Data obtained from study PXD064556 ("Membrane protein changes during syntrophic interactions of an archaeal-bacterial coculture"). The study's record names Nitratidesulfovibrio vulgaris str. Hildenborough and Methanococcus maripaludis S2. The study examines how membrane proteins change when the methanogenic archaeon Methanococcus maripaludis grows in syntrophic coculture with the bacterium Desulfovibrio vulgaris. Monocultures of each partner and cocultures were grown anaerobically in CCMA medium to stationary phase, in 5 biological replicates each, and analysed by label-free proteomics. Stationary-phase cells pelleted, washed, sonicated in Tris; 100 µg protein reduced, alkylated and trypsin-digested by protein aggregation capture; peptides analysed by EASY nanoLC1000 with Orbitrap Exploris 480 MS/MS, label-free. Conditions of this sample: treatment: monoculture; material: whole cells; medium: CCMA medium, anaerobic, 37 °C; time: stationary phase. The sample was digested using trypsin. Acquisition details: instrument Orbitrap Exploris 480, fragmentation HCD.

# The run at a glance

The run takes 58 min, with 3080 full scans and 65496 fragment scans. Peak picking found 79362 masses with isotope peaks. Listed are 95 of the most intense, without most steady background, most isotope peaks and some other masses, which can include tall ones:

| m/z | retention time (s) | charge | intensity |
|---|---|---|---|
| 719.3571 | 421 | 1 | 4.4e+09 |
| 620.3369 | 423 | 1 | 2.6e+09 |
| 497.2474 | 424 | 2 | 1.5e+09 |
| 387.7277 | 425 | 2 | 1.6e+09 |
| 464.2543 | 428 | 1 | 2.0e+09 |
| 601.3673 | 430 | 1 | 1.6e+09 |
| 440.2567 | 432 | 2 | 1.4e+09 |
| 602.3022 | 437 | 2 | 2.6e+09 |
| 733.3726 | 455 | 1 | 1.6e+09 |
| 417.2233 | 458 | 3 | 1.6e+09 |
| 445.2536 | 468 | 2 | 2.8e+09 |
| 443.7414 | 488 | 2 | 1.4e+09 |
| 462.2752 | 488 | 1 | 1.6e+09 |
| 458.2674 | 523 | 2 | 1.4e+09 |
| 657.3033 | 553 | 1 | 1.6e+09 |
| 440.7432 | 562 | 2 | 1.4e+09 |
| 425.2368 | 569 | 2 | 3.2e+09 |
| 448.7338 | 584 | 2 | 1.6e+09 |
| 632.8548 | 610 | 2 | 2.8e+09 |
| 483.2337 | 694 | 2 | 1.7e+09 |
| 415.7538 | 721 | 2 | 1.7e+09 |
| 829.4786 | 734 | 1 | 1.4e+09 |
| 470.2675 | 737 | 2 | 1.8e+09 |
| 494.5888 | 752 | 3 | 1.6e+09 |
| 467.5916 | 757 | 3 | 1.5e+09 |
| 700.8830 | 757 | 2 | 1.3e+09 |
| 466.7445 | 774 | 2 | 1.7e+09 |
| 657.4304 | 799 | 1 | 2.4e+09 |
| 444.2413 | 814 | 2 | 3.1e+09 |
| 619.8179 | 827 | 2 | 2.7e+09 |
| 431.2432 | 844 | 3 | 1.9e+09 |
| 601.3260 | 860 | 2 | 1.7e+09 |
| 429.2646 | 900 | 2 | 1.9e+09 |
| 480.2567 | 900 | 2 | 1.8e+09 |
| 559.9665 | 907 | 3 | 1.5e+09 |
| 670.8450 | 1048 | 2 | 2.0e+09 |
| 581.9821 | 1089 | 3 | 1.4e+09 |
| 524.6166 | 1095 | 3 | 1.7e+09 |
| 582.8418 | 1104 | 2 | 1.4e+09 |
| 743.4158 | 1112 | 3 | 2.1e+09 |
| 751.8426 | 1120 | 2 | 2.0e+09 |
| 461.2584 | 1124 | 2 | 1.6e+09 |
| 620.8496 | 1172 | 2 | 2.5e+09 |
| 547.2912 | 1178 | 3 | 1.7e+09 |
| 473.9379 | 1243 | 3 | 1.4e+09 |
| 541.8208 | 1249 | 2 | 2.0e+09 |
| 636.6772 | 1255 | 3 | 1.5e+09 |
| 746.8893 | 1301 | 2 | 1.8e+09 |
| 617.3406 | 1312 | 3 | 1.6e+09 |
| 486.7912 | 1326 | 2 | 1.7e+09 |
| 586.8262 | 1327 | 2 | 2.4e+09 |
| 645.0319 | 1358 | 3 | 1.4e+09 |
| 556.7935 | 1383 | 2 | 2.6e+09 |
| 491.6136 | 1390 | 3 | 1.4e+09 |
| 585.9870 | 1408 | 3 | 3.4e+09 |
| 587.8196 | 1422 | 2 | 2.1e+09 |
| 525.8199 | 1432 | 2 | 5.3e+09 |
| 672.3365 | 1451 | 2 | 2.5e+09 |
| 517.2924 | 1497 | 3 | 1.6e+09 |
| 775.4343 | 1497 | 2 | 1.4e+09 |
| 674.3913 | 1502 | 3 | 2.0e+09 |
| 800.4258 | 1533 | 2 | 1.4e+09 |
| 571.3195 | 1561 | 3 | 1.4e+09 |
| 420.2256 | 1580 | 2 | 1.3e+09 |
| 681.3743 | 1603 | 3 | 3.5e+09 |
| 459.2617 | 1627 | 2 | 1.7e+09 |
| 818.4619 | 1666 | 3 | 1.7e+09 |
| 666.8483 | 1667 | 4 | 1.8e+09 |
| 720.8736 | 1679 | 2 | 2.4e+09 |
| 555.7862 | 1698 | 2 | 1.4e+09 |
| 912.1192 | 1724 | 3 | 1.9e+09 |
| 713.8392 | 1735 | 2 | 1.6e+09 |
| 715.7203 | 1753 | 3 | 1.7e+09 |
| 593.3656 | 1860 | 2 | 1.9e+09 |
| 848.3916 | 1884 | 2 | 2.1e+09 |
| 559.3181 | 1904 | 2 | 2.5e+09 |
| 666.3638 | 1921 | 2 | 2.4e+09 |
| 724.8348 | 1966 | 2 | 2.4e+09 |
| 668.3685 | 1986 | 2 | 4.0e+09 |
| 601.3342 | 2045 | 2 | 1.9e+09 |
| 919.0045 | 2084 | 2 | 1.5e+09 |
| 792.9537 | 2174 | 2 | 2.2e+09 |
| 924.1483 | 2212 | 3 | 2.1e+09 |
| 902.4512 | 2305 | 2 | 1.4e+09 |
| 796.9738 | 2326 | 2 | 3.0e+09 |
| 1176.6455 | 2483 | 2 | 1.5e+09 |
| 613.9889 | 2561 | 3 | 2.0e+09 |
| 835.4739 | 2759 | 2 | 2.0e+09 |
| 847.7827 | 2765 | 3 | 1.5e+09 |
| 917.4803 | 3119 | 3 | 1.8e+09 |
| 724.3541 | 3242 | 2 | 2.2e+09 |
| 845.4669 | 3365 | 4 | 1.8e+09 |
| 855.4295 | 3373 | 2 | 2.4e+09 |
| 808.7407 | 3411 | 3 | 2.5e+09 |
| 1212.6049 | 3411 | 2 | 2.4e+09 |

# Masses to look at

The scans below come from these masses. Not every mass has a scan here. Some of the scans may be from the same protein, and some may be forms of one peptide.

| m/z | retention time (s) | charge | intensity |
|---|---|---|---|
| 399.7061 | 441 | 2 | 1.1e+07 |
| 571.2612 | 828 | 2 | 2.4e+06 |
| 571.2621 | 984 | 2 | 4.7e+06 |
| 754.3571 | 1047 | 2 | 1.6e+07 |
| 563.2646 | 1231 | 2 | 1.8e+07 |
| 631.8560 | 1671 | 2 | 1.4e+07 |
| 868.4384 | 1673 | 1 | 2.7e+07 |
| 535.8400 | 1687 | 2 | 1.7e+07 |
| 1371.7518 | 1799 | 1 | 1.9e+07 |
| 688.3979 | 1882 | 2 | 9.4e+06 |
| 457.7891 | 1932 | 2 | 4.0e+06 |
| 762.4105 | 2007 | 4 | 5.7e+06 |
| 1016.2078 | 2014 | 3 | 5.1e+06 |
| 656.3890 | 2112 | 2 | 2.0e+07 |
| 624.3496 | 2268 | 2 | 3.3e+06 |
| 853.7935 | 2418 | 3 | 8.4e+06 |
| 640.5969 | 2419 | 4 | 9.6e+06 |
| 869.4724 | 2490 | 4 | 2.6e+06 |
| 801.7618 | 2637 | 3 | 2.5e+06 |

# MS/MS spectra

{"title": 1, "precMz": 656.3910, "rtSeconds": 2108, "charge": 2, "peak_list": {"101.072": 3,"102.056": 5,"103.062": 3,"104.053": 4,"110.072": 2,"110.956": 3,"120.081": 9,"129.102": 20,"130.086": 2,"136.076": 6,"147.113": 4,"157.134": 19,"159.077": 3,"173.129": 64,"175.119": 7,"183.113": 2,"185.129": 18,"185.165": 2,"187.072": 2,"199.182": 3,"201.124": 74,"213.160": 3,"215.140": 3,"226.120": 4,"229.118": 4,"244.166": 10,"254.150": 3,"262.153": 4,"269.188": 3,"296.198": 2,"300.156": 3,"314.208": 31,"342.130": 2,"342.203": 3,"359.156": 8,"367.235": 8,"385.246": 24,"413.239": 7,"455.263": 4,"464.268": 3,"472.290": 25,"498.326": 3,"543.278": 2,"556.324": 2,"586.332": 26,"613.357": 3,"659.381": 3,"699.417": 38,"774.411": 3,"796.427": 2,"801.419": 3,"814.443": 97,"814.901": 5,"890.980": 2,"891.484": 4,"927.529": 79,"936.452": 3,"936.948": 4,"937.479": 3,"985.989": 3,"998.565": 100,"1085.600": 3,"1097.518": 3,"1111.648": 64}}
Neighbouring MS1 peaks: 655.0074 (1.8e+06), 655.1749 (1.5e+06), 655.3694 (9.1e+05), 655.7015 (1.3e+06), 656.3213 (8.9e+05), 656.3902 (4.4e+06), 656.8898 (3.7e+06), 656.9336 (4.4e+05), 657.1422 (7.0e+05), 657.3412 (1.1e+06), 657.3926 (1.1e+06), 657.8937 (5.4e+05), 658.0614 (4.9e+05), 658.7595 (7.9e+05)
Fragment assignments: y1 (175.119) | y2 (262.153) | y4 (472.290) | y5 (586.332) | y6 (699.417) | y7 (814.443) | y8 (927.529) | y8^2 (464.268) | y9 (998.565) | y10 (1111.648) | y10^2 (556.324) | b2 (201.124) | b3 (314.208) | b4 (385.246) | b5 (498.326) | b6 (613.357) | y4-NH3 (455.263) | y7-H2O (796.427) | b2-H2O (183.113) | b3-H2O (296.198) | b4-H2O (367.235) | a2 (173.129) | int. IA-CO (157.134) | int. IA (185.129) | int. VI-CO (185.165) | int. VI (213.160) | int. ID (229.118) | int. AID (300.156) | int. IDL (342.203) | int. IAID (413.239)
Plausible peptides:
* TVIAIDLNPLSR (very strong, 99%)
From: 4-phosphopantoate--beta-alanine ligase (MMP1306, Q6LXP3)

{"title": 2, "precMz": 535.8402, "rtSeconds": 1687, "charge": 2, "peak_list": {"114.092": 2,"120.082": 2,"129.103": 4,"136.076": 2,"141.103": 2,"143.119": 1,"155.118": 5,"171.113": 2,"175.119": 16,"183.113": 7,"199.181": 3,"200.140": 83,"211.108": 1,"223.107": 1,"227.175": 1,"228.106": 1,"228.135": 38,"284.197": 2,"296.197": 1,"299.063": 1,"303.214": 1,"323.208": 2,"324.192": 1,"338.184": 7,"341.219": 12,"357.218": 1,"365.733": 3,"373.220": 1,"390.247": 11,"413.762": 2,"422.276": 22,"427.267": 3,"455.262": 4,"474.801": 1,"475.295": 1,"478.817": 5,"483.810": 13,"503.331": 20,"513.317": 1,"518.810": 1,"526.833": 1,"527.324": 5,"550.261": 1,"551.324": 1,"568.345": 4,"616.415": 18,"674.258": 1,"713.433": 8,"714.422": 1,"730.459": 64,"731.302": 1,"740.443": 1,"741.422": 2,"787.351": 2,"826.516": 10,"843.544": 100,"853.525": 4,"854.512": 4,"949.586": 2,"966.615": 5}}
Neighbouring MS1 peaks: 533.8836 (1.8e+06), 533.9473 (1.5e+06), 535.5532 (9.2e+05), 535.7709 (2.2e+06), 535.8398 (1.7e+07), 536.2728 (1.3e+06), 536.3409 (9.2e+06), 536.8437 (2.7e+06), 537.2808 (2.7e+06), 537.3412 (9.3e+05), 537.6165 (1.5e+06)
Fragment assignments: y1 (175.119) | y2 (303.214) | y3 (390.247) | y4 (503.331) | y5 (616.415) | y6 (730.459) | y6^2 (365.733) | y7 (843.544) | y7^2 (422.276) | y8^2 (478.817) | b2 (228.135) | b3 (341.219) | b4 (455.262) | b5 (568.345) | y3-NH3 (373.220) | y6-NH3 (713.433) | y6-NH3^2 (357.218) | y7-NH3 (826.516) | y7-NH3^2 (413.762) | b2-NH3 (211.108) | b3-H2O (323.208) | b3-NH3 (324.192) | b5-NH3 (551.324) | a2 (200.140) | a4 (427.267) | precursor-H2O^2 (526.833) | precursor-NH3^2 (527.324) | int. IL-CO (199.181) | int. IL (227.175)
Plausible peptides:
* NILNLISKR (very strong, 99%)
From: 4-phosphopantoate--beta-alanine ligase (MMP1306, Q6LXP3)

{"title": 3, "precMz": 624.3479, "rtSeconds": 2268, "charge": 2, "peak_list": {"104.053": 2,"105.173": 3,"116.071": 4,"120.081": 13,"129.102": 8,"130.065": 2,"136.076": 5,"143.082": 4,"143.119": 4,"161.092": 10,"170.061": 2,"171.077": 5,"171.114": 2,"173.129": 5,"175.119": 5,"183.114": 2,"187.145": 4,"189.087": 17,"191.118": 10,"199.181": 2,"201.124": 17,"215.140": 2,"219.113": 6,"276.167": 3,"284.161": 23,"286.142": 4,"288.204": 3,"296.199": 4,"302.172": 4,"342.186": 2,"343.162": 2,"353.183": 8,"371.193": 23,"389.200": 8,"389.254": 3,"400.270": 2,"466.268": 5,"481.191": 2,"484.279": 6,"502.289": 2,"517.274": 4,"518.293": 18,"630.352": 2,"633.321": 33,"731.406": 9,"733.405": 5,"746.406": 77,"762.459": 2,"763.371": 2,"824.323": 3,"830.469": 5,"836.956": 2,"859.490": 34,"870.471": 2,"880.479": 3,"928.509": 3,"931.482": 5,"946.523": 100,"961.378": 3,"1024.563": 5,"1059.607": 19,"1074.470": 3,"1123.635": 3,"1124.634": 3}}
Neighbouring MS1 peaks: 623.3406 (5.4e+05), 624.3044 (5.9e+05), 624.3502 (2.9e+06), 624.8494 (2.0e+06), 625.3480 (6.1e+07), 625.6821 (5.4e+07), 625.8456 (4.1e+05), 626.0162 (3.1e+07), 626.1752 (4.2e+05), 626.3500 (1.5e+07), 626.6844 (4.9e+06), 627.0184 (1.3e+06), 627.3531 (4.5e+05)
Fragment assignments: y1 (175.119) | y2 (276.167) | y3 (389.254) | y4 (518.293) | y5 (633.321) | y6 (746.406) | y7 (859.490) | y8 (946.523) | y9 (1059.607) | b2 (189.087) | b3 (302.172) | b4 (389.200) | b5 (502.289) | y8-H2O (928.509) | b2-H2O (171.077) | b3-H2O (284.161) | b4-H2O (371.193) | b5-H2O (484.279) | a2 (161.092) | int. IS-CO (173.129) | int. IS-H2O (183.114) | int. TI-CO (187.145) | int. IS (201.124) | int. TI (215.140)
Plausible peptides:
* STISIIDELTR (very strong, 99%)
From: 4-phosphopantoate--beta-alanine ligase (MMP1306, Q6LXP3)

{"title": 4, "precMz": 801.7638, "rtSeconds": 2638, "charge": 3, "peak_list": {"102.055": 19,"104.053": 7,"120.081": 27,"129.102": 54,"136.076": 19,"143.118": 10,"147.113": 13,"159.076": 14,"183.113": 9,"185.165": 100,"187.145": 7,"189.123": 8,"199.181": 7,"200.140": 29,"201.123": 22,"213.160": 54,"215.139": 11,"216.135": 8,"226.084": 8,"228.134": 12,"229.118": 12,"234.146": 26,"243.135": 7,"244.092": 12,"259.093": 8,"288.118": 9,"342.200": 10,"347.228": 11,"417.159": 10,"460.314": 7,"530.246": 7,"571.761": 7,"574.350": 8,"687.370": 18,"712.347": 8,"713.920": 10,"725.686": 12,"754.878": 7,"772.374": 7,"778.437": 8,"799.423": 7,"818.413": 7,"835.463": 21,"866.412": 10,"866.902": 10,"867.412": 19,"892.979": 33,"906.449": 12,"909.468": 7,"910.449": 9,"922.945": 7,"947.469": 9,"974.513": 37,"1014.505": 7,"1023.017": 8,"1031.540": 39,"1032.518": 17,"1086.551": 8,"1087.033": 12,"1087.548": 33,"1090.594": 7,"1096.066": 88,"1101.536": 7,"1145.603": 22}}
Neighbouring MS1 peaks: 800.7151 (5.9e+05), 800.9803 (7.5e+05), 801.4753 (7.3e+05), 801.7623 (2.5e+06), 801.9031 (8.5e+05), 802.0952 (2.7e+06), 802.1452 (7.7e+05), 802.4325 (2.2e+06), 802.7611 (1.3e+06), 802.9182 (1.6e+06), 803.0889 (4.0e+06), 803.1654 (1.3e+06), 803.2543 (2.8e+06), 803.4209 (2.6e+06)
Fragment assignments: y1 (147.113) | y2 (234.146) | y3 (347.228) | y4 (460.314) | y5 (574.350) | y12^2 (713.920) | y13^2 (778.437) | y14^2 (835.463) | y15^2 (892.979) | y16^2 (974.513) | y17^2 (1031.540) | y18^2 (1096.066) | y19^2 (1145.603) | b2 (213.160) | b3 (342.200) | y1-H2O (129.102) | y2-H2O (216.135) | y17-NH3^2 (1023.017) | y18-H2O^2 (1087.033) | y18-NH3^2 (1087.548) | b15-H2O^2 (906.449) | a2 (185.165) | int. IS-H2O (183.113) | int. NL-CO (200.140) | int. IS (201.123) | int. EN-H2O (226.084) | int. NL (228.134) | int. VE (229.118) | int. EN (244.092) | int. EE (259.093) | imm. E (102.055) | imm. Y (136.076)
Plausible peptides:
* IVENYDNEENLRNILNLISK (strong, 90%)
From: 4-phosphopantoate--beta-alanine ligase (MMP1306, Q6LXP3)

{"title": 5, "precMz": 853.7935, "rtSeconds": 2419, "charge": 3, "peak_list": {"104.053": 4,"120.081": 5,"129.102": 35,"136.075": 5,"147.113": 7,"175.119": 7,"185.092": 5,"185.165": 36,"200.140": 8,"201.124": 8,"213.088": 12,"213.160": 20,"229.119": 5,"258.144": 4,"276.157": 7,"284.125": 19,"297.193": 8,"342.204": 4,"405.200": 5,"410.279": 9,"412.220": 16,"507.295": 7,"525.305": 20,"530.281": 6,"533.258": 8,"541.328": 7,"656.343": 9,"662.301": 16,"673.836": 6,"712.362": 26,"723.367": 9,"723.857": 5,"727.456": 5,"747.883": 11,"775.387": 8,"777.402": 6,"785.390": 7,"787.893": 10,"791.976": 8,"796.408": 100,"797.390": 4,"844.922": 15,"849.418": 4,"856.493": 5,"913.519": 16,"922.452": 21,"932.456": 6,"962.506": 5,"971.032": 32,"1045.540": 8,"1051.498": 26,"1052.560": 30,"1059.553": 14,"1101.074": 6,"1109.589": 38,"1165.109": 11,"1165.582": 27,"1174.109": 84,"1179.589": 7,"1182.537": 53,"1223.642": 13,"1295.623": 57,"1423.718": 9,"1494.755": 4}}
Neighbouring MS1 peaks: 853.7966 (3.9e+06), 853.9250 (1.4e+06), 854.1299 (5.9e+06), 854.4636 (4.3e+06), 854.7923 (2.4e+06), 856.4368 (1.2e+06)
Relative to scan 4, this peptide measures about 156.09 Da heavier. The peaks in common include that scan's b2 and b3. Shifted by that mass, divided by the ion's charge: scan 4's y12^2 to 791.976 (y13^2 here), y13^2 to 856.493 (y14^2 here), y14^2 to 913.519 (y15^2 here), y15^2 to 971.032 (y16^2 here), y16^2 to 1052.560 (y17^2 here).
Fragment assignments: y1 (175.119) | y12^2 (727.456) | y13^2 (791.976) | y14^2 (856.493) | y15^2 (913.519) | y16^2 (971.032) | y17^2 (1052.560) | y18^2 (1109.589) | y19^2 (1174.109) | y20^2 (1223.642) | b2 (213.160) | b3 (342.204) | y18-NH3^2 (1101.074) | y19-H2O^2 (1165.109) | a2 (185.165) | imm. Y (136.075)
Plausible peptides:
* IVENYDNEENLRNILNLISKR (very strong, 99%)
From: 4-phosphopantoate--beta-alanine ligase (MMP1306, Q6LXP3)

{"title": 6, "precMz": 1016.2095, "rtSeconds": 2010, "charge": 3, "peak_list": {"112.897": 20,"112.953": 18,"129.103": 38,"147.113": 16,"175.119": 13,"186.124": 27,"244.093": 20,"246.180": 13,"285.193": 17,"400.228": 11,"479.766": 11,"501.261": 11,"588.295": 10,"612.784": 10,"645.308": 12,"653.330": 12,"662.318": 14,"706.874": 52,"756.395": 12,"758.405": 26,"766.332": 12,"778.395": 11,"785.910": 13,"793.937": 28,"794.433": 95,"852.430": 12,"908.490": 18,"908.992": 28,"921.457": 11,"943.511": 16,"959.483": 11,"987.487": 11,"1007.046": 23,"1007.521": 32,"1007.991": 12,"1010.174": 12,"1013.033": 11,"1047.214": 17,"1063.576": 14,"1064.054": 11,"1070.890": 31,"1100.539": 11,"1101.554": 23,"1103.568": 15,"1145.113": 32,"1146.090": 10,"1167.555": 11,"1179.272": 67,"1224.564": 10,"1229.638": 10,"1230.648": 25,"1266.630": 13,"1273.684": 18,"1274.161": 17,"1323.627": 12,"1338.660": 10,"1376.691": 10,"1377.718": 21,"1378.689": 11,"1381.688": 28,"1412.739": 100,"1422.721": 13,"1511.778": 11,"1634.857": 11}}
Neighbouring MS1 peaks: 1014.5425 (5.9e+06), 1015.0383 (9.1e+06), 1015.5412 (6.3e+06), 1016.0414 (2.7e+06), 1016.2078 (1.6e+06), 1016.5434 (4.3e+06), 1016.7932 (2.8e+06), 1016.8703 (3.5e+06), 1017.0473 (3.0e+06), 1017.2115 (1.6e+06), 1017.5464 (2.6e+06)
Fragment assignments: y1 (147.113) | y2 (246.180) | y9^2 (479.766) | y13 (1412.739) | y13^2 (706.874) | y14 (1511.778) | y14^2 (756.395) | y19^2 (1013.033) | y20^2 (1063.576) | y21^2 (1145.113) | y24^2 (1273.684) | y26^2 (1381.688) | b2 (186.124) | b3 (285.193) | b5 (501.261) | b6 (588.295) | b7 (645.308) | b8 (758.405) | b9 (921.457) | b12 (1224.564) | b12^2 (612.784) | b13 (1323.627) | b13^2 (662.318) | b14 (1422.721) | b16 (1634.857) | y1-H2O (129.103) | b13-H2O^2 (653.330) | precursor-H2O^3 (1010.174)
Plausible peptides:
* GKVSESGIYTSDVVLVPLEDGDRAEALVK (very strong, 99%)
From: 4-phosphopantoate--beta-alanine ligase (MMP1306, Q6LXP3)

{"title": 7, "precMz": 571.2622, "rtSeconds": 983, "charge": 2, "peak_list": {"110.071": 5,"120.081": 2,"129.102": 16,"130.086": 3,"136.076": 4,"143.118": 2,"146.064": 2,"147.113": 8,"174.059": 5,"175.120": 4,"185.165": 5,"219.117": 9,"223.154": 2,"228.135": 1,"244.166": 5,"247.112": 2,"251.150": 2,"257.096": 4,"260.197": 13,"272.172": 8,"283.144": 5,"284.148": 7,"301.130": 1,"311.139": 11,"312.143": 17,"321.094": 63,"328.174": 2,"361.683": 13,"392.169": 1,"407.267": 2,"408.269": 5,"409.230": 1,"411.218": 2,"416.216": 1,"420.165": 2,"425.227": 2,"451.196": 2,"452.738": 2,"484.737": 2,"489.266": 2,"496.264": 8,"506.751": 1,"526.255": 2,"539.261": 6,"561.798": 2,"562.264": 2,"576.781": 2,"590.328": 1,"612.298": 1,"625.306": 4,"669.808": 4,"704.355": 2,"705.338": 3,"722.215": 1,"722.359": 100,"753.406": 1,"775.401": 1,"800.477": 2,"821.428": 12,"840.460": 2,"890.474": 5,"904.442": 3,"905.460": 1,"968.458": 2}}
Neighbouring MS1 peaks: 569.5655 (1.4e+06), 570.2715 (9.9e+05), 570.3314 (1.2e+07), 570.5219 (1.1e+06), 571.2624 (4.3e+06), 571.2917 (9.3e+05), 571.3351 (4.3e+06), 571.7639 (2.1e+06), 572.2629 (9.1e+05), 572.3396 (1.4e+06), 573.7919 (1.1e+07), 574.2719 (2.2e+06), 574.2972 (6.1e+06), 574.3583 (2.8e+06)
Fragment assignments: y1 (175.120) | y2 (272.172) | y3 (409.230) | y4 (496.264) | y5 (625.306) | y6 (722.359) | y6^2 (361.683) | y7 (821.428) | y7^2 (411.218) | y8 (968.458) | y8^2 (484.737) | b1 (174.059) | b2 (321.094) | b3 (420.165) | y6-H2O (704.355) | y6-NH3 (705.338) | y8-CH4SO^2 (452.738) | b2-CH4SO (257.096) | a1 (146.064) | a3 (392.169) | precursor-CH4SO^2 (539.261) | int. M(ox)V-CO (219.117) | int. M(ox)V (247.112) | int. PESH (451.196) | imm. H (110.071)
Plausible peptides:
* (ac)-MM(ox)VPESHPR (very strong, 99%)
From: 4-phosphopantoate--beta-alanine ligase (MMP1306, Q6LXP3)

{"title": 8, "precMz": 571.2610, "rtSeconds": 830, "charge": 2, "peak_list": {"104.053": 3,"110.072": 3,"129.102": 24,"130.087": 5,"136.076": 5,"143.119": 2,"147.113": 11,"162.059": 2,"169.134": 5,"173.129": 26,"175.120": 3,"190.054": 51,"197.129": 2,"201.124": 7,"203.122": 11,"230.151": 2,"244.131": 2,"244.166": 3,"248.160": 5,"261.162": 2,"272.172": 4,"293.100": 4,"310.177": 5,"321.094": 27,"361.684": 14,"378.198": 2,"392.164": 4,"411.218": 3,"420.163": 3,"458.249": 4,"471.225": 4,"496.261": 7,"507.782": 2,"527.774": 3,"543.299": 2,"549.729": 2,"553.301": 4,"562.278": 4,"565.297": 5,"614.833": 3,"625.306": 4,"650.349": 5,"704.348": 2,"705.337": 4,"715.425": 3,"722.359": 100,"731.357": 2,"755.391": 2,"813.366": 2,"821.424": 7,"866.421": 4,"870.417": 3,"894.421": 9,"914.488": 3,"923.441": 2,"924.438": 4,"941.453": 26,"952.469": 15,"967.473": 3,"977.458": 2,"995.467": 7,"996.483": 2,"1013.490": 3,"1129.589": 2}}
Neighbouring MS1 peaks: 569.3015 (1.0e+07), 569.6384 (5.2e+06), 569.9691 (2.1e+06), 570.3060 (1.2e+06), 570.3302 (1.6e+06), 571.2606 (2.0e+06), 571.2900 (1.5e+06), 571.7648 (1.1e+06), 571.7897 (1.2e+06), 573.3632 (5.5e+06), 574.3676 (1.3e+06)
Same precursor as scan 7, but 3 min earlier. A modification may sit on another residue here, which would move the fragments between the two sites. Shared peaks include that scan's y1, y2, y4, y5, y6, y6^2, y7 and y7^2.
Fragment assignments: y1 (175.120) | y2 (272.172) | y4 (496.261) | y5 (625.306) | y6 (722.359) | y6^2 (361.684) | y7 (821.424) | y7^2 (411.218) | y8 (952.469) | b1 (190.054) | b2 (321.094) | b3 (420.163) | y6-H2O (704.348) | y6-NH3 (705.337) | a1 (162.059) | a2 (293.100) | a3 (392.164) | int. VP-CO (169.134) | int. VP (197.129) | imm. M (104.053) | imm. H (110.072)
Plausible peptides:
* (ac)-M(ox)MVPESHPR (very strong, 99%)
From: 4-phosphopantoate--beta-alanine ligase (MMP1306, Q6LXP3)

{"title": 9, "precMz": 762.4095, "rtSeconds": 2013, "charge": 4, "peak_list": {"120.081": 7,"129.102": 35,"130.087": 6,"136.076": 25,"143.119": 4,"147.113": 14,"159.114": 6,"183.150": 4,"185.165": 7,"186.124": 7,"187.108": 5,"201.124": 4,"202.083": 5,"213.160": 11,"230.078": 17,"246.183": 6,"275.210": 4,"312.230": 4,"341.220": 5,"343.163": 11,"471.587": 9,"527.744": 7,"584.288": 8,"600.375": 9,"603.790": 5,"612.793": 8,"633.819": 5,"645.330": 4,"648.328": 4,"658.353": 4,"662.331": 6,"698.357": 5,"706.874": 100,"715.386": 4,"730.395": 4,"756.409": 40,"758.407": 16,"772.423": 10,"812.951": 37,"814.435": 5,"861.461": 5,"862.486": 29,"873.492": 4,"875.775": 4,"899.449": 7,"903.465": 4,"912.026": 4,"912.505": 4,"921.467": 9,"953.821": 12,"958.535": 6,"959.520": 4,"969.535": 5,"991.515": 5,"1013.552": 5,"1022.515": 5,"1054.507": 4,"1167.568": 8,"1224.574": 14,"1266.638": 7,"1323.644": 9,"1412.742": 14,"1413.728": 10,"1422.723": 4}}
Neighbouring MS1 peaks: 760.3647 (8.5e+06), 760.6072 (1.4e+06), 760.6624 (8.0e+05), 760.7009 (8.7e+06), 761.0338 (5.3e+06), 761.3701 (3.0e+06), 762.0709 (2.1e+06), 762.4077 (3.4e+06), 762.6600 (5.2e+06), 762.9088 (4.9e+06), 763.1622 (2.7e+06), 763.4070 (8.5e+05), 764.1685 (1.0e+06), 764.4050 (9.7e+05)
Same neutral mass as scan 6, in a different charge state and at about the same time. Shared peaks include that scan's b13, b13^2, b14, y1, y2, y13, y13^2 and y14^2.
Fragment assignments: y1 (147.113) | y2 (246.183) | y9 (958.535) | y12^2 (658.353) | y13 (1412.742) | y13^2 (706.874) | y13^3 (471.587) | y14^2 (756.409) | y15^2 (812.951) | y16^2 (862.486) | y17^2 (912.026) | y18^2 (969.535) | b2 (186.124) | b7 (645.330) | b8 (758.407) | b9 (921.467) | b10 (1022.515) | b12 (1224.574) | b12^2 (612.793) | b13 (1323.644) | b13^2 (662.331) | b14 (1422.723) | y1-H2O (129.102) | y1-NH3 (130.087) | y13-NH3^2 (698.357) | b9-H2O (903.465) | b12-H2O^2 (603.790) | int. VS-CO (159.114) | int. VL-CO (185.165) | int. VS (187.108) | int. VL (213.160) | int. VVL (312.230) | imm. Y (136.076)
Plausible peptides:
* GKVSESGIYTSDVVLVPLEDGDRAEALVK (very strong, 99%)
From: 4-phosphopantoate--beta-alanine ligase (MMP1306, Q6LXP3)

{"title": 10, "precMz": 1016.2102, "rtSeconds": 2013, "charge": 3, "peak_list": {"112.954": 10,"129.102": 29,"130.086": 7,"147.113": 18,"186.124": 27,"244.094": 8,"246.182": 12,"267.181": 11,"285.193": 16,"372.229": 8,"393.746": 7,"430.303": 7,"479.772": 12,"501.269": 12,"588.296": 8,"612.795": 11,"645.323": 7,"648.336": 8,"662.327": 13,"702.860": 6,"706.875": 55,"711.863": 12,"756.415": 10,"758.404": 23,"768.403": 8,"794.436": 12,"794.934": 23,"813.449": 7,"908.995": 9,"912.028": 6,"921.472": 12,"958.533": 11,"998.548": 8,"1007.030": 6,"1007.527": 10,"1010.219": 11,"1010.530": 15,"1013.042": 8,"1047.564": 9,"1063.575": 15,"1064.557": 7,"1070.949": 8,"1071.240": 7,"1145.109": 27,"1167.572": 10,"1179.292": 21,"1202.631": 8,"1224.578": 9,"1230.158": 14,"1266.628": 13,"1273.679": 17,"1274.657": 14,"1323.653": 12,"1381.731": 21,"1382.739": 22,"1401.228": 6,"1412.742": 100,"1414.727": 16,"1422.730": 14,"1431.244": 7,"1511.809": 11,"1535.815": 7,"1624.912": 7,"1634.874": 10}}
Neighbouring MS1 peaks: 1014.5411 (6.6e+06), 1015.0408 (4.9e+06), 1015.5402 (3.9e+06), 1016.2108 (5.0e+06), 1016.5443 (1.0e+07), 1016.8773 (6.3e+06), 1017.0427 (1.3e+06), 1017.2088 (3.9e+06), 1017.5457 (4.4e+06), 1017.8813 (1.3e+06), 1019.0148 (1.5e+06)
Same neutral mass as scan 9, in a different charge state and at about the same time. The peaks in common include that scan's b14, y1, y2, y9, y13, y13^2, y14^2 and y17^2.
Fragment assignments: y1 (147.113) | y2 (246.182) | y4 (430.303) | y7^2 (393.746) | y9 (958.533) | y9^2 (479.772) | y13 (1412.742) | y13^2 (706.875) | y14 (1511.809) | y14^2 (756.415) | y15 (1624.912) | y17^2 (912.028) | y19^2 (1013.042) | y20^2 (1063.575) | y21^2 (1145.109) | y23^2 (1230.158) | y24^2 (1273.679) | y26^2 (1381.731) | y27^2 (1431.244) | b2 (186.124) | b3 (285.193) | b4 (372.229) | b5 (501.269) | b6 (588.296) | b7 (645.323) | b8 (758.404) | b9 (921.472) | b12 (1224.578) | b12^2 (612.795) | b13 (1323.653) | b13^2 (662.327) | b14 (1422.730) | b14^2 (711.863) | b15 (1535.815) | b15^2 (768.403) | b16 (1634.874) | b27^2 (1401.228) | y1-H2O (129.102) | y1-NH3 (130.086) | b3-H2O (267.181) | b14-H2O^2 (702.860) | b21-H2O^2 (1064.557) | precursor-NH3^3 (1010.530)
Plausible peptides:
* GKVSESGIYTSDVVLVPLEDGDRAEALVK (very strong, 99%)
From: 4-phosphopantoate--beta-alanine ligase (MMP1306, Q6LXP3)

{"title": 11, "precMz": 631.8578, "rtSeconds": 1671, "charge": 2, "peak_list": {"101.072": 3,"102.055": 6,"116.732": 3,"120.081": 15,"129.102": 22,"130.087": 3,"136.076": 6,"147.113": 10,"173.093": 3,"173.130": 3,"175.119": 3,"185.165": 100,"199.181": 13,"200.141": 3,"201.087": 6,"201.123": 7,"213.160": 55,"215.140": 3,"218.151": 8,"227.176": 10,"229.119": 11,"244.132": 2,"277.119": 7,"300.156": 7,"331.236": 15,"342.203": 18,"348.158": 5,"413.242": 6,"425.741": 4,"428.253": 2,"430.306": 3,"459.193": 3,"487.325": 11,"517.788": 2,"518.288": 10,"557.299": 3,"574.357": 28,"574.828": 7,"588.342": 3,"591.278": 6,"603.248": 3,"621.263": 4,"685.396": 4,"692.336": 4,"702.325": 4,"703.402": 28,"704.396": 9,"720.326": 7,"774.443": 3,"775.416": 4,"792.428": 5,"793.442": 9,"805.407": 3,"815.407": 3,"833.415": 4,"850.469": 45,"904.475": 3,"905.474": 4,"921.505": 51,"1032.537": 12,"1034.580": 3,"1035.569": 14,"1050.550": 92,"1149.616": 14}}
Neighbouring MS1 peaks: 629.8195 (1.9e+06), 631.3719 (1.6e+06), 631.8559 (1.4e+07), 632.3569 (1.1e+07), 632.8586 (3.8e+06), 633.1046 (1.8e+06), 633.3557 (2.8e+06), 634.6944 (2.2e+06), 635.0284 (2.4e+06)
Fragment assignments: y1 (147.113) | y2 (218.151) | y3 (331.236) | y4 (430.306) | y5 (487.325) | y6 (574.357) | y7 (703.402) | y8 (850.469) | y8^2 (425.741) | y9 (921.505) | y10 (1050.550) | y11 (1149.616) | b2 (213.160) | b3 (342.203) | b4 (413.242) | b8 (833.415) | y1-H2O (129.102) | y1-NH3 (130.087) | y2-H2O (200.141) | y2-NH3 (201.123) | y7-H2O (685.396) | y9-NH3 (904.475) | y10-H2O (1032.537) | a2 (185.165) | a8 (805.407) | int. EA-CO (173.093) | int. EA (201.087) | int. VE (229.119) | int. SGV (244.132) | int. FE (277.119) | int. VEA (300.156) | int. EAF (348.158) | imm. E (102.055) | imm. F (120.081)
Plausible peptides:
* IVEAFESGVLAK (very strong, 99%)
From: 4-phosphopantoate--beta-alanine ligase (MMP1306, Q6LXP3)

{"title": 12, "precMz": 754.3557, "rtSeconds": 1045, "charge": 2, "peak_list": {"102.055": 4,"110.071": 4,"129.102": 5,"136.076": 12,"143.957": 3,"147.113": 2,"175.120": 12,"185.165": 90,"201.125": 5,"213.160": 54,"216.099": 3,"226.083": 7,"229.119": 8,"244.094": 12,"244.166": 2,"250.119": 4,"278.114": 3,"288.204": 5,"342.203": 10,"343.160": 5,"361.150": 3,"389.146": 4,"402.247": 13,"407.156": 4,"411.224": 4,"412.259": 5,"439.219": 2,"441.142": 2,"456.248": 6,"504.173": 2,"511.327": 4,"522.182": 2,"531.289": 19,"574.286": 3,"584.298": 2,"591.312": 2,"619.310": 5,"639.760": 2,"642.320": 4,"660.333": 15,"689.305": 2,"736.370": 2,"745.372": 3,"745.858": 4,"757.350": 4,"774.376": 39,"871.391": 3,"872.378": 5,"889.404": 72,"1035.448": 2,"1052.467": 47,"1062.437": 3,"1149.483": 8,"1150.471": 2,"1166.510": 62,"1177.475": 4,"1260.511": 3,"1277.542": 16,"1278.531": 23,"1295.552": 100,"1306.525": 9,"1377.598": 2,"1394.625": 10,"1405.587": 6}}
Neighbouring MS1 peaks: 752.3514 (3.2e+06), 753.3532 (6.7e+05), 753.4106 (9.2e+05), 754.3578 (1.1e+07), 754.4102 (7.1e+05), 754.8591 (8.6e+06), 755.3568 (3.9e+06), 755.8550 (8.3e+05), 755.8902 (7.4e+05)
Against scan 5, this peptide measures about 1051.66 Da lighter. The peaks in common include scan 5's b2, b3 and y1.
Fragment assignments: y1 (175.120) | y2 (288.204) | y3 (402.247) | y4 (531.289) | y5 (660.333) | y6 (774.376) | y7 (889.404) | y8 (1052.467) | y9 (1166.510) | y10 (1295.552) | y11 (1394.625) | b2 (213.160) | b3 (342.203) | b4 (456.248) | b5 (619.310) | y5-H2O (642.320) | y6-NH3 (757.350) | y7-H2O (871.391) | y7-NH3 (872.378) | y8-NH3 (1035.448) | y9-NH3 (1149.483) | y10-H2O (1277.542) | y10-NH3 (1278.531) | y11-NH3 (1377.598) | y11-NH3^2 (689.305) | b4-NH3 (439.219) | a2 (185.165) | a5 (591.312) | int. VE-CO (201.125) | int. EN-CO (216.099) | int. EN-H2O (226.083) | int. VE (229.119) | int. EN (244.094) | int. NY-CO (250.119) | int. NY (278.114) | int. VEN (343.160) | int. ENY-H2O (389.146) | int. ENY (407.156) | int. ENYD (522.182) | imm. E (102.055) | imm. Y (136.076)
Plausible peptides:
* IVENYDNEENLR (very strong, 99%)
From: 4-phosphopantoate--beta-alanine ligase (MMP1306, Q6LXP3)

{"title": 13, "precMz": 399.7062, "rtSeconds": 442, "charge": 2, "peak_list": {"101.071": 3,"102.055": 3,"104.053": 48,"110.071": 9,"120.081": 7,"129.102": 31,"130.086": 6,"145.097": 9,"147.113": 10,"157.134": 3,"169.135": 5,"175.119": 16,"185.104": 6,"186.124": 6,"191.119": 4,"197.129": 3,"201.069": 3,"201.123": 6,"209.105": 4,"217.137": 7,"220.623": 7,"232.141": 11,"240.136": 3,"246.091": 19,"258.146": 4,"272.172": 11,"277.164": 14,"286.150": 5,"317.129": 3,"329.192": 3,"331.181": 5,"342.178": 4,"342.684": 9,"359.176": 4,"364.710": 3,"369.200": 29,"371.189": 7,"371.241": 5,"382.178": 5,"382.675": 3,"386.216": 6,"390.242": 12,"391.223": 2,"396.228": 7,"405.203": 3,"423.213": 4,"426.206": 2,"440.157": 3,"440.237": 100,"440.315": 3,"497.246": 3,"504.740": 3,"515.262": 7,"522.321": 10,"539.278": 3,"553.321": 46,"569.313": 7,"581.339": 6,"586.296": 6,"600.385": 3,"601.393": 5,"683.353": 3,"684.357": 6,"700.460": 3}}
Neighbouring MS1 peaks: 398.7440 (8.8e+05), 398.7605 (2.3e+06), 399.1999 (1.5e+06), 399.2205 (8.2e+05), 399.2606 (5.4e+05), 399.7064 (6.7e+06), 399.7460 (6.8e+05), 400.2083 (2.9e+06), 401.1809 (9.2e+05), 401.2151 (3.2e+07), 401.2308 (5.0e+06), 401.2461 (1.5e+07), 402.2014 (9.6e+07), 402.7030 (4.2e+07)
Fragment assignments: y1 (175.119) | y2 (232.141) | y3 (369.200) | y4 (440.237) | y4^2 (220.623) | y5 (553.321) | y5^2 (277.164) | y6 (684.357) | y6^2 (342.684) | b3 (246.091) | b4 (359.176) | y4-NH3 (423.213) | a4 (331.181) | int. AH (209.105) | imm. M (104.053) | imm. H (110.071)
Plausible peptides:
* GGMIAHGR (very strong, 99%)
From: 4-phosphopantoate--beta-alanine ligase (MMP1306, Q6LXP3)

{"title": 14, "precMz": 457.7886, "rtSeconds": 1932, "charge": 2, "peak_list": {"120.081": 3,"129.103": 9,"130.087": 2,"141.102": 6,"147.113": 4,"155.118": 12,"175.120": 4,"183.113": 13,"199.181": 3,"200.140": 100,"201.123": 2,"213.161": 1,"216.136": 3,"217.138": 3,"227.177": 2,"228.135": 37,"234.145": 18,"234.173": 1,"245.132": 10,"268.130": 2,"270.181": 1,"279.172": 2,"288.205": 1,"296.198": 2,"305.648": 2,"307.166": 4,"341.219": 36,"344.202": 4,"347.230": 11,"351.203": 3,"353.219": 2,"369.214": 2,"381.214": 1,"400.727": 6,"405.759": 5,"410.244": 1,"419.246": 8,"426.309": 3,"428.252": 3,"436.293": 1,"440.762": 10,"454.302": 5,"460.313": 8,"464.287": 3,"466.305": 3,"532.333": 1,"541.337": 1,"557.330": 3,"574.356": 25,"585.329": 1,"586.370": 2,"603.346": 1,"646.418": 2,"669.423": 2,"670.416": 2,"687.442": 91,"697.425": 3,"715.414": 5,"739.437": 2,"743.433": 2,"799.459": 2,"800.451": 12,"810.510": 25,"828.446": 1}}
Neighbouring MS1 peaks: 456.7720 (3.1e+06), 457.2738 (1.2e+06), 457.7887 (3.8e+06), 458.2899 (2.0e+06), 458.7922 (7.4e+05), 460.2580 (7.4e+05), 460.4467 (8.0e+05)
Compared with scan 2, this peptide measures about 156.10 Da lighter. Shared peaks include scan 2's b2 and b3. Shifted by that mass: that scan's y2 to 147.113 (y1 here), y3 to 234.145 (y2 here), y4 to 347.230 (y3 here), y5 to 460.313 (y4 here), y6 to 574.356 (y5 here).
Fragment assignments: y1 (147.113) | y2 (234.145) | y3 (347.230) | y4 (460.313) | y5 (574.356) | y6 (687.442) | b2 (228.135) | b3 (341.219) | y1-H2O (129.103) | y1-NH3 (130.087) | y2-H2O (216.136) | y5-NH3 (557.330) | y5-NH3^2 (279.172) | y6-NH3 (670.416) | a2 (200.140) | int. IS-H2O (183.113) | int. IL-CO (199.181) | int. IS (201.123) | int. IL (227.177) | int. NLIS (428.252) | int. ILNL (454.302)
Plausible peptides:
* NILNLISK (very strong, 99%)
From: 4-phosphopantoate--beta-alanine ligase (MMP1306, Q6LXP3)

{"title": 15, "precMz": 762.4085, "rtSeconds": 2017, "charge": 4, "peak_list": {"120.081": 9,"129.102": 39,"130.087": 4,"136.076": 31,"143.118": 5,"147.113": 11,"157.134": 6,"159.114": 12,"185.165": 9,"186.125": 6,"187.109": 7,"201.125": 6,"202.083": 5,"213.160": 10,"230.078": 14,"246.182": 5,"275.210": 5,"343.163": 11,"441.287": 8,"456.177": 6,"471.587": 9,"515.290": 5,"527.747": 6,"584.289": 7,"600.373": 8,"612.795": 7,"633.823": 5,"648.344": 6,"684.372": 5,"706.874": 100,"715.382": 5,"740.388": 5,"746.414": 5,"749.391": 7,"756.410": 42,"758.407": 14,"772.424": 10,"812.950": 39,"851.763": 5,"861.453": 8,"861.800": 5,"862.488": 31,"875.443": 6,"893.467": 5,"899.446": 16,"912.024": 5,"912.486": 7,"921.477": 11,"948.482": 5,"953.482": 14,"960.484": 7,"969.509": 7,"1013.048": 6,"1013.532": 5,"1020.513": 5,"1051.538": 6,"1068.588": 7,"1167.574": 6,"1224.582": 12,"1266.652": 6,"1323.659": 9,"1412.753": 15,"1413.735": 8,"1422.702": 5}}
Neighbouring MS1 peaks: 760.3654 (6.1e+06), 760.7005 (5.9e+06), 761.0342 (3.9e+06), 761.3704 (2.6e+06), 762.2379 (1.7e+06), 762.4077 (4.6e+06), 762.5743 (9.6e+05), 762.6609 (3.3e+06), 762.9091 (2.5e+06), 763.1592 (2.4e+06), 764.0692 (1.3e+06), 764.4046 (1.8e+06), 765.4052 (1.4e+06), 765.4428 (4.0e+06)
The same neutral mass as scan 6, at another charge and at about the same time. Recurring here: scan 6's b12, b12^2, y1, y2, y13, y13^2, y14^2 and y19^2.
Fragment assignments: y1 (147.113) | y2 (246.182) | y13 (1412.753) | y13^2 (706.874) | y13^3 (471.587) | y14^2 (756.410) | y15^2 (812.950) | y16^2 (862.488) | y17^2 (912.024) | y19^2 (1013.048) | b2 (186.125) | b8 (758.407) | b9 (921.477) | b12 (1224.582) | b12^2 (612.795) | b13 (1323.659) | y1-H2O (129.102) | y1-NH3 (130.087) | int. VS-CO (159.114) | int. VL-CO (185.165) | int. VS (187.109) | int. VL (213.160) | imm. Y (136.076)
Plausible peptides:
* GKVSESGIYTSDVVLVPLEDGDRAEALVK (strong, 90%)
From: 4-phosphopantoate--beta-alanine ligase (MMP1306, Q6LXP3)

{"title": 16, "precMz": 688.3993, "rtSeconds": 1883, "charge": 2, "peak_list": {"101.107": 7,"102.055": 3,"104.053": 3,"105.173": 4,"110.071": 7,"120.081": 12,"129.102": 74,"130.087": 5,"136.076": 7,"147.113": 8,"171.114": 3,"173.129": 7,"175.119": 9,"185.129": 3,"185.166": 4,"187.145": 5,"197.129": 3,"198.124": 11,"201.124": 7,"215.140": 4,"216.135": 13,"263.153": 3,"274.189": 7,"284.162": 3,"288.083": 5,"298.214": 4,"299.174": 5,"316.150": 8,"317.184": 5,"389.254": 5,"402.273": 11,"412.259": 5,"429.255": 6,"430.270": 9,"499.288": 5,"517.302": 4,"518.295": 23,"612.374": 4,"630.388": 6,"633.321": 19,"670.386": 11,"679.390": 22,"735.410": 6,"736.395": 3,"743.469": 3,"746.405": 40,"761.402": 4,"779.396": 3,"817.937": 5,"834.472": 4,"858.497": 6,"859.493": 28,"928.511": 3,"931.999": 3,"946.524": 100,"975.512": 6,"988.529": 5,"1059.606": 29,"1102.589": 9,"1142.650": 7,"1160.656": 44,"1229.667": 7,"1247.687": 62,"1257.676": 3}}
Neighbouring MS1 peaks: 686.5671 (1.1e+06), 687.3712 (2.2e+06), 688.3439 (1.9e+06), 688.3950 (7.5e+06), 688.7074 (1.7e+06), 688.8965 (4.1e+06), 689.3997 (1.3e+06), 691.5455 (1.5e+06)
Compared with scan 3, this peptide measures about 128.10 Da heavier. Shared peaks include scan 3's y1, y3, y4, y5, y6, y7, y8 and y9. Shifted by that mass: that scan's b2 to 317.184 (b3 here), b3 to 430.270 (b4 here), b4 to 517.302 (b5 here), b5 to 630.388 (b6 here).
Fragment assignments: y1 (175.119) | y3 (389.254) | y4 (518.295) | y5 (633.321) | y6 (746.405) | y7 (859.493) | y8 (946.524) | y9 (1059.606) | y10 (1160.656) | y11 (1247.687) | b2 (216.135) | b3 (317.184) | b4 (430.270) | b5 (517.302) | b6 (630.388) | b7 (743.469) | b8 (858.497) | y8-H2O (928.511) | y10-H2O (1142.650) | y11-H2O (1229.667) | b2-H2O (198.124) | b3-H2O (299.174) | b4-H2O (412.259) | b5-H2O (499.288) | b6-H2O (612.374) | a1 (101.107) | a4 (402.273) | precursor-H2O^2 (679.390) | int. IS-CO (173.129) | int. TI-CO (187.145) | int. TI-H2O (197.129) | int. IS (201.124) | int. TI (215.140) | imm. E (102.055)
Plausible peptides:
* KSTISIIDELTR (very strong, 99%)
From: 4-phosphopantoate--beta-alanine ligase (MMP1306, Q6LXP3)

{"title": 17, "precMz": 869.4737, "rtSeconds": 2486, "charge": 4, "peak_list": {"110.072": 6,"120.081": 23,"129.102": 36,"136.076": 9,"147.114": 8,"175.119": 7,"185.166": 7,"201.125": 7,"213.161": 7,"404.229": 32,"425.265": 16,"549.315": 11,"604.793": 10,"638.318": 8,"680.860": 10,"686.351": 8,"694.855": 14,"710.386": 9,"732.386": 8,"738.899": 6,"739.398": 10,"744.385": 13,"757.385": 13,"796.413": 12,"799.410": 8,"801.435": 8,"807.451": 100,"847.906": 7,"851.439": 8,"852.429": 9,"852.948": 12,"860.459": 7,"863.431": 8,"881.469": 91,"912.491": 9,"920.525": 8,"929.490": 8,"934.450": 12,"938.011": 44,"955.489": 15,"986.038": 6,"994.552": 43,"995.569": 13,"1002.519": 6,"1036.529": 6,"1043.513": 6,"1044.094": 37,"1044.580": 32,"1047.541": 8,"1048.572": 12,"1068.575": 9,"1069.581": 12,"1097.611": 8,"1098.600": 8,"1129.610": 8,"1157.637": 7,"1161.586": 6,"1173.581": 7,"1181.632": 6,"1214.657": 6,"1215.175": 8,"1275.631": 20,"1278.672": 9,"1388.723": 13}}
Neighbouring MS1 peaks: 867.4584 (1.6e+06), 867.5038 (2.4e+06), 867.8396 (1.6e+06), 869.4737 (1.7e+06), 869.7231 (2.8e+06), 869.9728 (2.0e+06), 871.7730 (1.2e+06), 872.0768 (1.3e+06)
Fragment assignments: y1 (175.119) | y3 (425.265) | y6 (710.386) | y7 (807.451) | y7^2 (404.229) | y8 (920.525) | y9 (1048.572) | y13^2 (738.899) | y14^2 (796.413) | y15^2 (852.948) | y16^2 (881.469) | y17^2 (938.011) | y18^2 (994.552) | y19^2 (1044.094) | y22^2 (1157.637) | y23^2 (1214.657) | b6 (732.386) | b8 (934.450) | b9 (1047.541) | b10 (1161.586) | b12 (1275.631) | b12^2 (638.318) | b13 (1388.723) | b13^2 (694.855) | b14^2 (744.385) | y17-NH3^2 (929.490) | y18-NH3^2 (986.038) | b13-NH3^2 (686.351) | int. IV-CO (185.166) | int. IV (213.161) | imm. H (110.072) | imm. F (120.081) | y13^2 isotope (739.398)
Plausible peptides:
* IKDVFESDINGGIVLLGIDNADKQIPGIDHLR (very strong, 98%)
From: 4-phosphopantoate--beta-alanine ligase (MMP1306, Q6LXP3)

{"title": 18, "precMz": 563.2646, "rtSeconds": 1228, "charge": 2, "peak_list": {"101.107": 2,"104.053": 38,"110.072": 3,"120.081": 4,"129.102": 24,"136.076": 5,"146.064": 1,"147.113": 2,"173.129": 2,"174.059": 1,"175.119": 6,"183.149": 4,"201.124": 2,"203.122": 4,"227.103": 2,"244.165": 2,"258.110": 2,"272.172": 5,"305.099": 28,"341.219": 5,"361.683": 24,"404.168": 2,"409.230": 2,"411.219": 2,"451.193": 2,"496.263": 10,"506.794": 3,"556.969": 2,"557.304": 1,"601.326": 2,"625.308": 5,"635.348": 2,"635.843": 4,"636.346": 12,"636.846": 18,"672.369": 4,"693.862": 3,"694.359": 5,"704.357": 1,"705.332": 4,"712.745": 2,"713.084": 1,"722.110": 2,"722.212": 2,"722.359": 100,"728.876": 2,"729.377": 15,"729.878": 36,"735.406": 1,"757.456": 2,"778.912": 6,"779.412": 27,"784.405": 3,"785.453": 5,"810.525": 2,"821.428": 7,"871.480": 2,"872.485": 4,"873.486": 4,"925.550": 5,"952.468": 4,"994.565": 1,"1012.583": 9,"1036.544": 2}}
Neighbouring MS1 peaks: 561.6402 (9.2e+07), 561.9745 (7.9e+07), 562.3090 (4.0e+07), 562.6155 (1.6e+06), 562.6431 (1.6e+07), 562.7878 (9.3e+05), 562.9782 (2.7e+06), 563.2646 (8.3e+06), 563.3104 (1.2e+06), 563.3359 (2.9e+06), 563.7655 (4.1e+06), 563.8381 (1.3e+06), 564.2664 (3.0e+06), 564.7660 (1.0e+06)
Against scan 8, this peptide measures about 15.99 Da lighter. Shared peaks include scan 8's y2, y4, y5, y6, y6^2, y7, y7^2 and y8. Shifted by that mass: scan 8's b1 to 174.059, b2 to 305.099, b3 to 404.168.
Fragment assignments: y1 (175.119) | y2 (272.172) | y3 (409.230) | y4 (496.263) | y5 (625.308) | y6 (722.359) | y6^2 (361.683) | y7 (821.428) | y7^2 (411.219) | y8 (952.468) | b1 (174.059) | b2 (305.099) | b3 (404.168) | y6-NH3 (705.332) | a1 (146.064) | int. PE (227.103) | int. PESH (451.193) | imm. M (104.053) | imm. H (110.072)
Plausible peptides:
* (ac)-MMVPESHPR (very strong, 99%)
From: 4-phosphopantoate--beta-alanine ligase (MMP1306, Q6LXP3)

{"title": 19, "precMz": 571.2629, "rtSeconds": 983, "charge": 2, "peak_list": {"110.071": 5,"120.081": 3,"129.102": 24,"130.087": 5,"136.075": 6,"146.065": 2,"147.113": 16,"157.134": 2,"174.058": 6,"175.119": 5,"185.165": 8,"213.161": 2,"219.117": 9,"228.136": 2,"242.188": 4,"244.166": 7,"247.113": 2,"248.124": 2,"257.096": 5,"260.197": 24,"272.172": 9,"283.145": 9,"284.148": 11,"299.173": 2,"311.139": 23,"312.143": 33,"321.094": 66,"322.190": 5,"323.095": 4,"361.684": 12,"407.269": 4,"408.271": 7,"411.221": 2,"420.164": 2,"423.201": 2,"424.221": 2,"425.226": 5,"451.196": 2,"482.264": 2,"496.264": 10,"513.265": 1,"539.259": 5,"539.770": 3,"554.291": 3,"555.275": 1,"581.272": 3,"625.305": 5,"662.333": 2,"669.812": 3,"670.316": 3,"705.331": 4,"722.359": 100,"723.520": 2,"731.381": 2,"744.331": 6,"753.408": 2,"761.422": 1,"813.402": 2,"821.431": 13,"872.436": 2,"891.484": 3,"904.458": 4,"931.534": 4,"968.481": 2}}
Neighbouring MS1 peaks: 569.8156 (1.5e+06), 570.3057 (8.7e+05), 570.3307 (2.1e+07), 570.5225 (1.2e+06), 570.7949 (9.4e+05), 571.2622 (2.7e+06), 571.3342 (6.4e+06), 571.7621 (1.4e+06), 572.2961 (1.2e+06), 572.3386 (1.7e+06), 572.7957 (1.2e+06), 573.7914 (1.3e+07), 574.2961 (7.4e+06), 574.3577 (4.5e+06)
The same precursor as scan 7 and at about the same time. Shared peaks include that scan's y1, y2, y4, y5, y6, y6^2, y7 and y7^2.
Fragment assignments: y1 (175.119) | y2 (272.172) | y4 (496.264) | y5 (625.305) | y6 (722.359) | y6^2 (361.684) | y7 (821.431) | y7^2 (411.221) | b1 (174.058) | b2 (321.094) | b3 (420.164) | y6-NH3 (705.331) | b2-CH4SO (257.096) | a1 (146.065) | precursor-CH4SO^2 (539.259) | int. M(ox)V-CO (219.117) | int. M(ox)V (247.113) | int. PESH (451.196) | imm. H (110.071)
Plausible peptides:
* (ac)-MM(ox)VPESHPR (strong, 95%)
From: 4-phosphopantoate--beta-alanine ligase (MMP1306, Q6LXP3)

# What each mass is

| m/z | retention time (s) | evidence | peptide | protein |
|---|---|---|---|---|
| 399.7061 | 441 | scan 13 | GGMIAHGR | 4-phosphopantoate--beta-alanine ligase (Q6LXP3) |
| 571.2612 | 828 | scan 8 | (ac)-M(ox)MVPESHPR | 4-phosphopantoate--beta-alanine ligase (Q6LXP3) |
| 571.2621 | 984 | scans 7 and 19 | (ac)-MM(ox)VPESHPR | 4-phosphopantoate--beta-alanine ligase (Q6LXP3) |
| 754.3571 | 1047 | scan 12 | IVENYDNEENLR | 4-phosphopantoate--beta-alanine ligase (Q6LXP3) |
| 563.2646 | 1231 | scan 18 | (ac)-MMVPESHPR | 4-phosphopantoate--beta-alanine ligase (Q6LXP3) |
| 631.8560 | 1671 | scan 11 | IVEAFESGVLAK | 4-phosphopantoate--beta-alanine ligase (Q6LXP3) |
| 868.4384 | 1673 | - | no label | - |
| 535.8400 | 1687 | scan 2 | NILNLISKR | 4-phosphopantoate--beta-alanine ligase (Q6LXP3) |
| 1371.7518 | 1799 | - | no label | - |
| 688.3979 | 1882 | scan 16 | KSTISIIDELTR | 4-phosphopantoate--beta-alanine ligase (Q6LXP3) |
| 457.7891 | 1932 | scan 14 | NILNLISK | 4-phosphopantoate--beta-alanine ligase (Q6LXP3) |
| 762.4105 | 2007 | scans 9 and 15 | GKVSESGIYTSDVVLVPLEDGDRAEALVK | 4-phosphopantoate--beta-alanine ligase (Q6LXP3) |
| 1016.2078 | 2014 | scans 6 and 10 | GKVSESGIYTSDVVLVPLEDGDRAEALVK | 4-phosphopantoate--beta-alanine ligase (Q6LXP3) |
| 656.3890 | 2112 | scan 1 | TVIAIDLNPLSR | 4-phosphopantoate--beta-alanine ligase (Q6LXP3) |
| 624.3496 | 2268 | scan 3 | STISIIDELTR | 4-phosphopantoate--beta-alanine ligase (Q6LXP3) |
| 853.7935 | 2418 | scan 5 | IVENYDNEENLRNILNLISKR | 4-phosphopantoate--beta-alanine ligase (Q6LXP3) |
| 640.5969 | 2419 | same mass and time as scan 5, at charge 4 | IVENYDNEENLRNILNLISKR | 4-phosphopantoate--beta-alanine ligase (Q6LXP3) |
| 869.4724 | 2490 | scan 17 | IKDVFESDINGGIVLLGIDNADKQIPGIDHLR | 4-phosphopantoate--beta-alanine ligase (Q6LXP3) |
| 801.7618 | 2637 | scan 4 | IVENYDNEENLRNILNLISK | 4-phosphopantoate--beta-alanine ligase (Q6LXP3) |

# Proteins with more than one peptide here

- Scans 1, 2, 3, 4, 5, 6, 7, 8, 9, 10, 11, 12, 13, 14, 15, 16, 17, 18 and 19: 13 peptides of 4-phosphopantoate--beta-alanine ligase (MMP1306, Q6LXP3). These scans cover residues 1-9, 19-38, 113-173, 177-188, 192-203 and 226-246 of its 253 residues.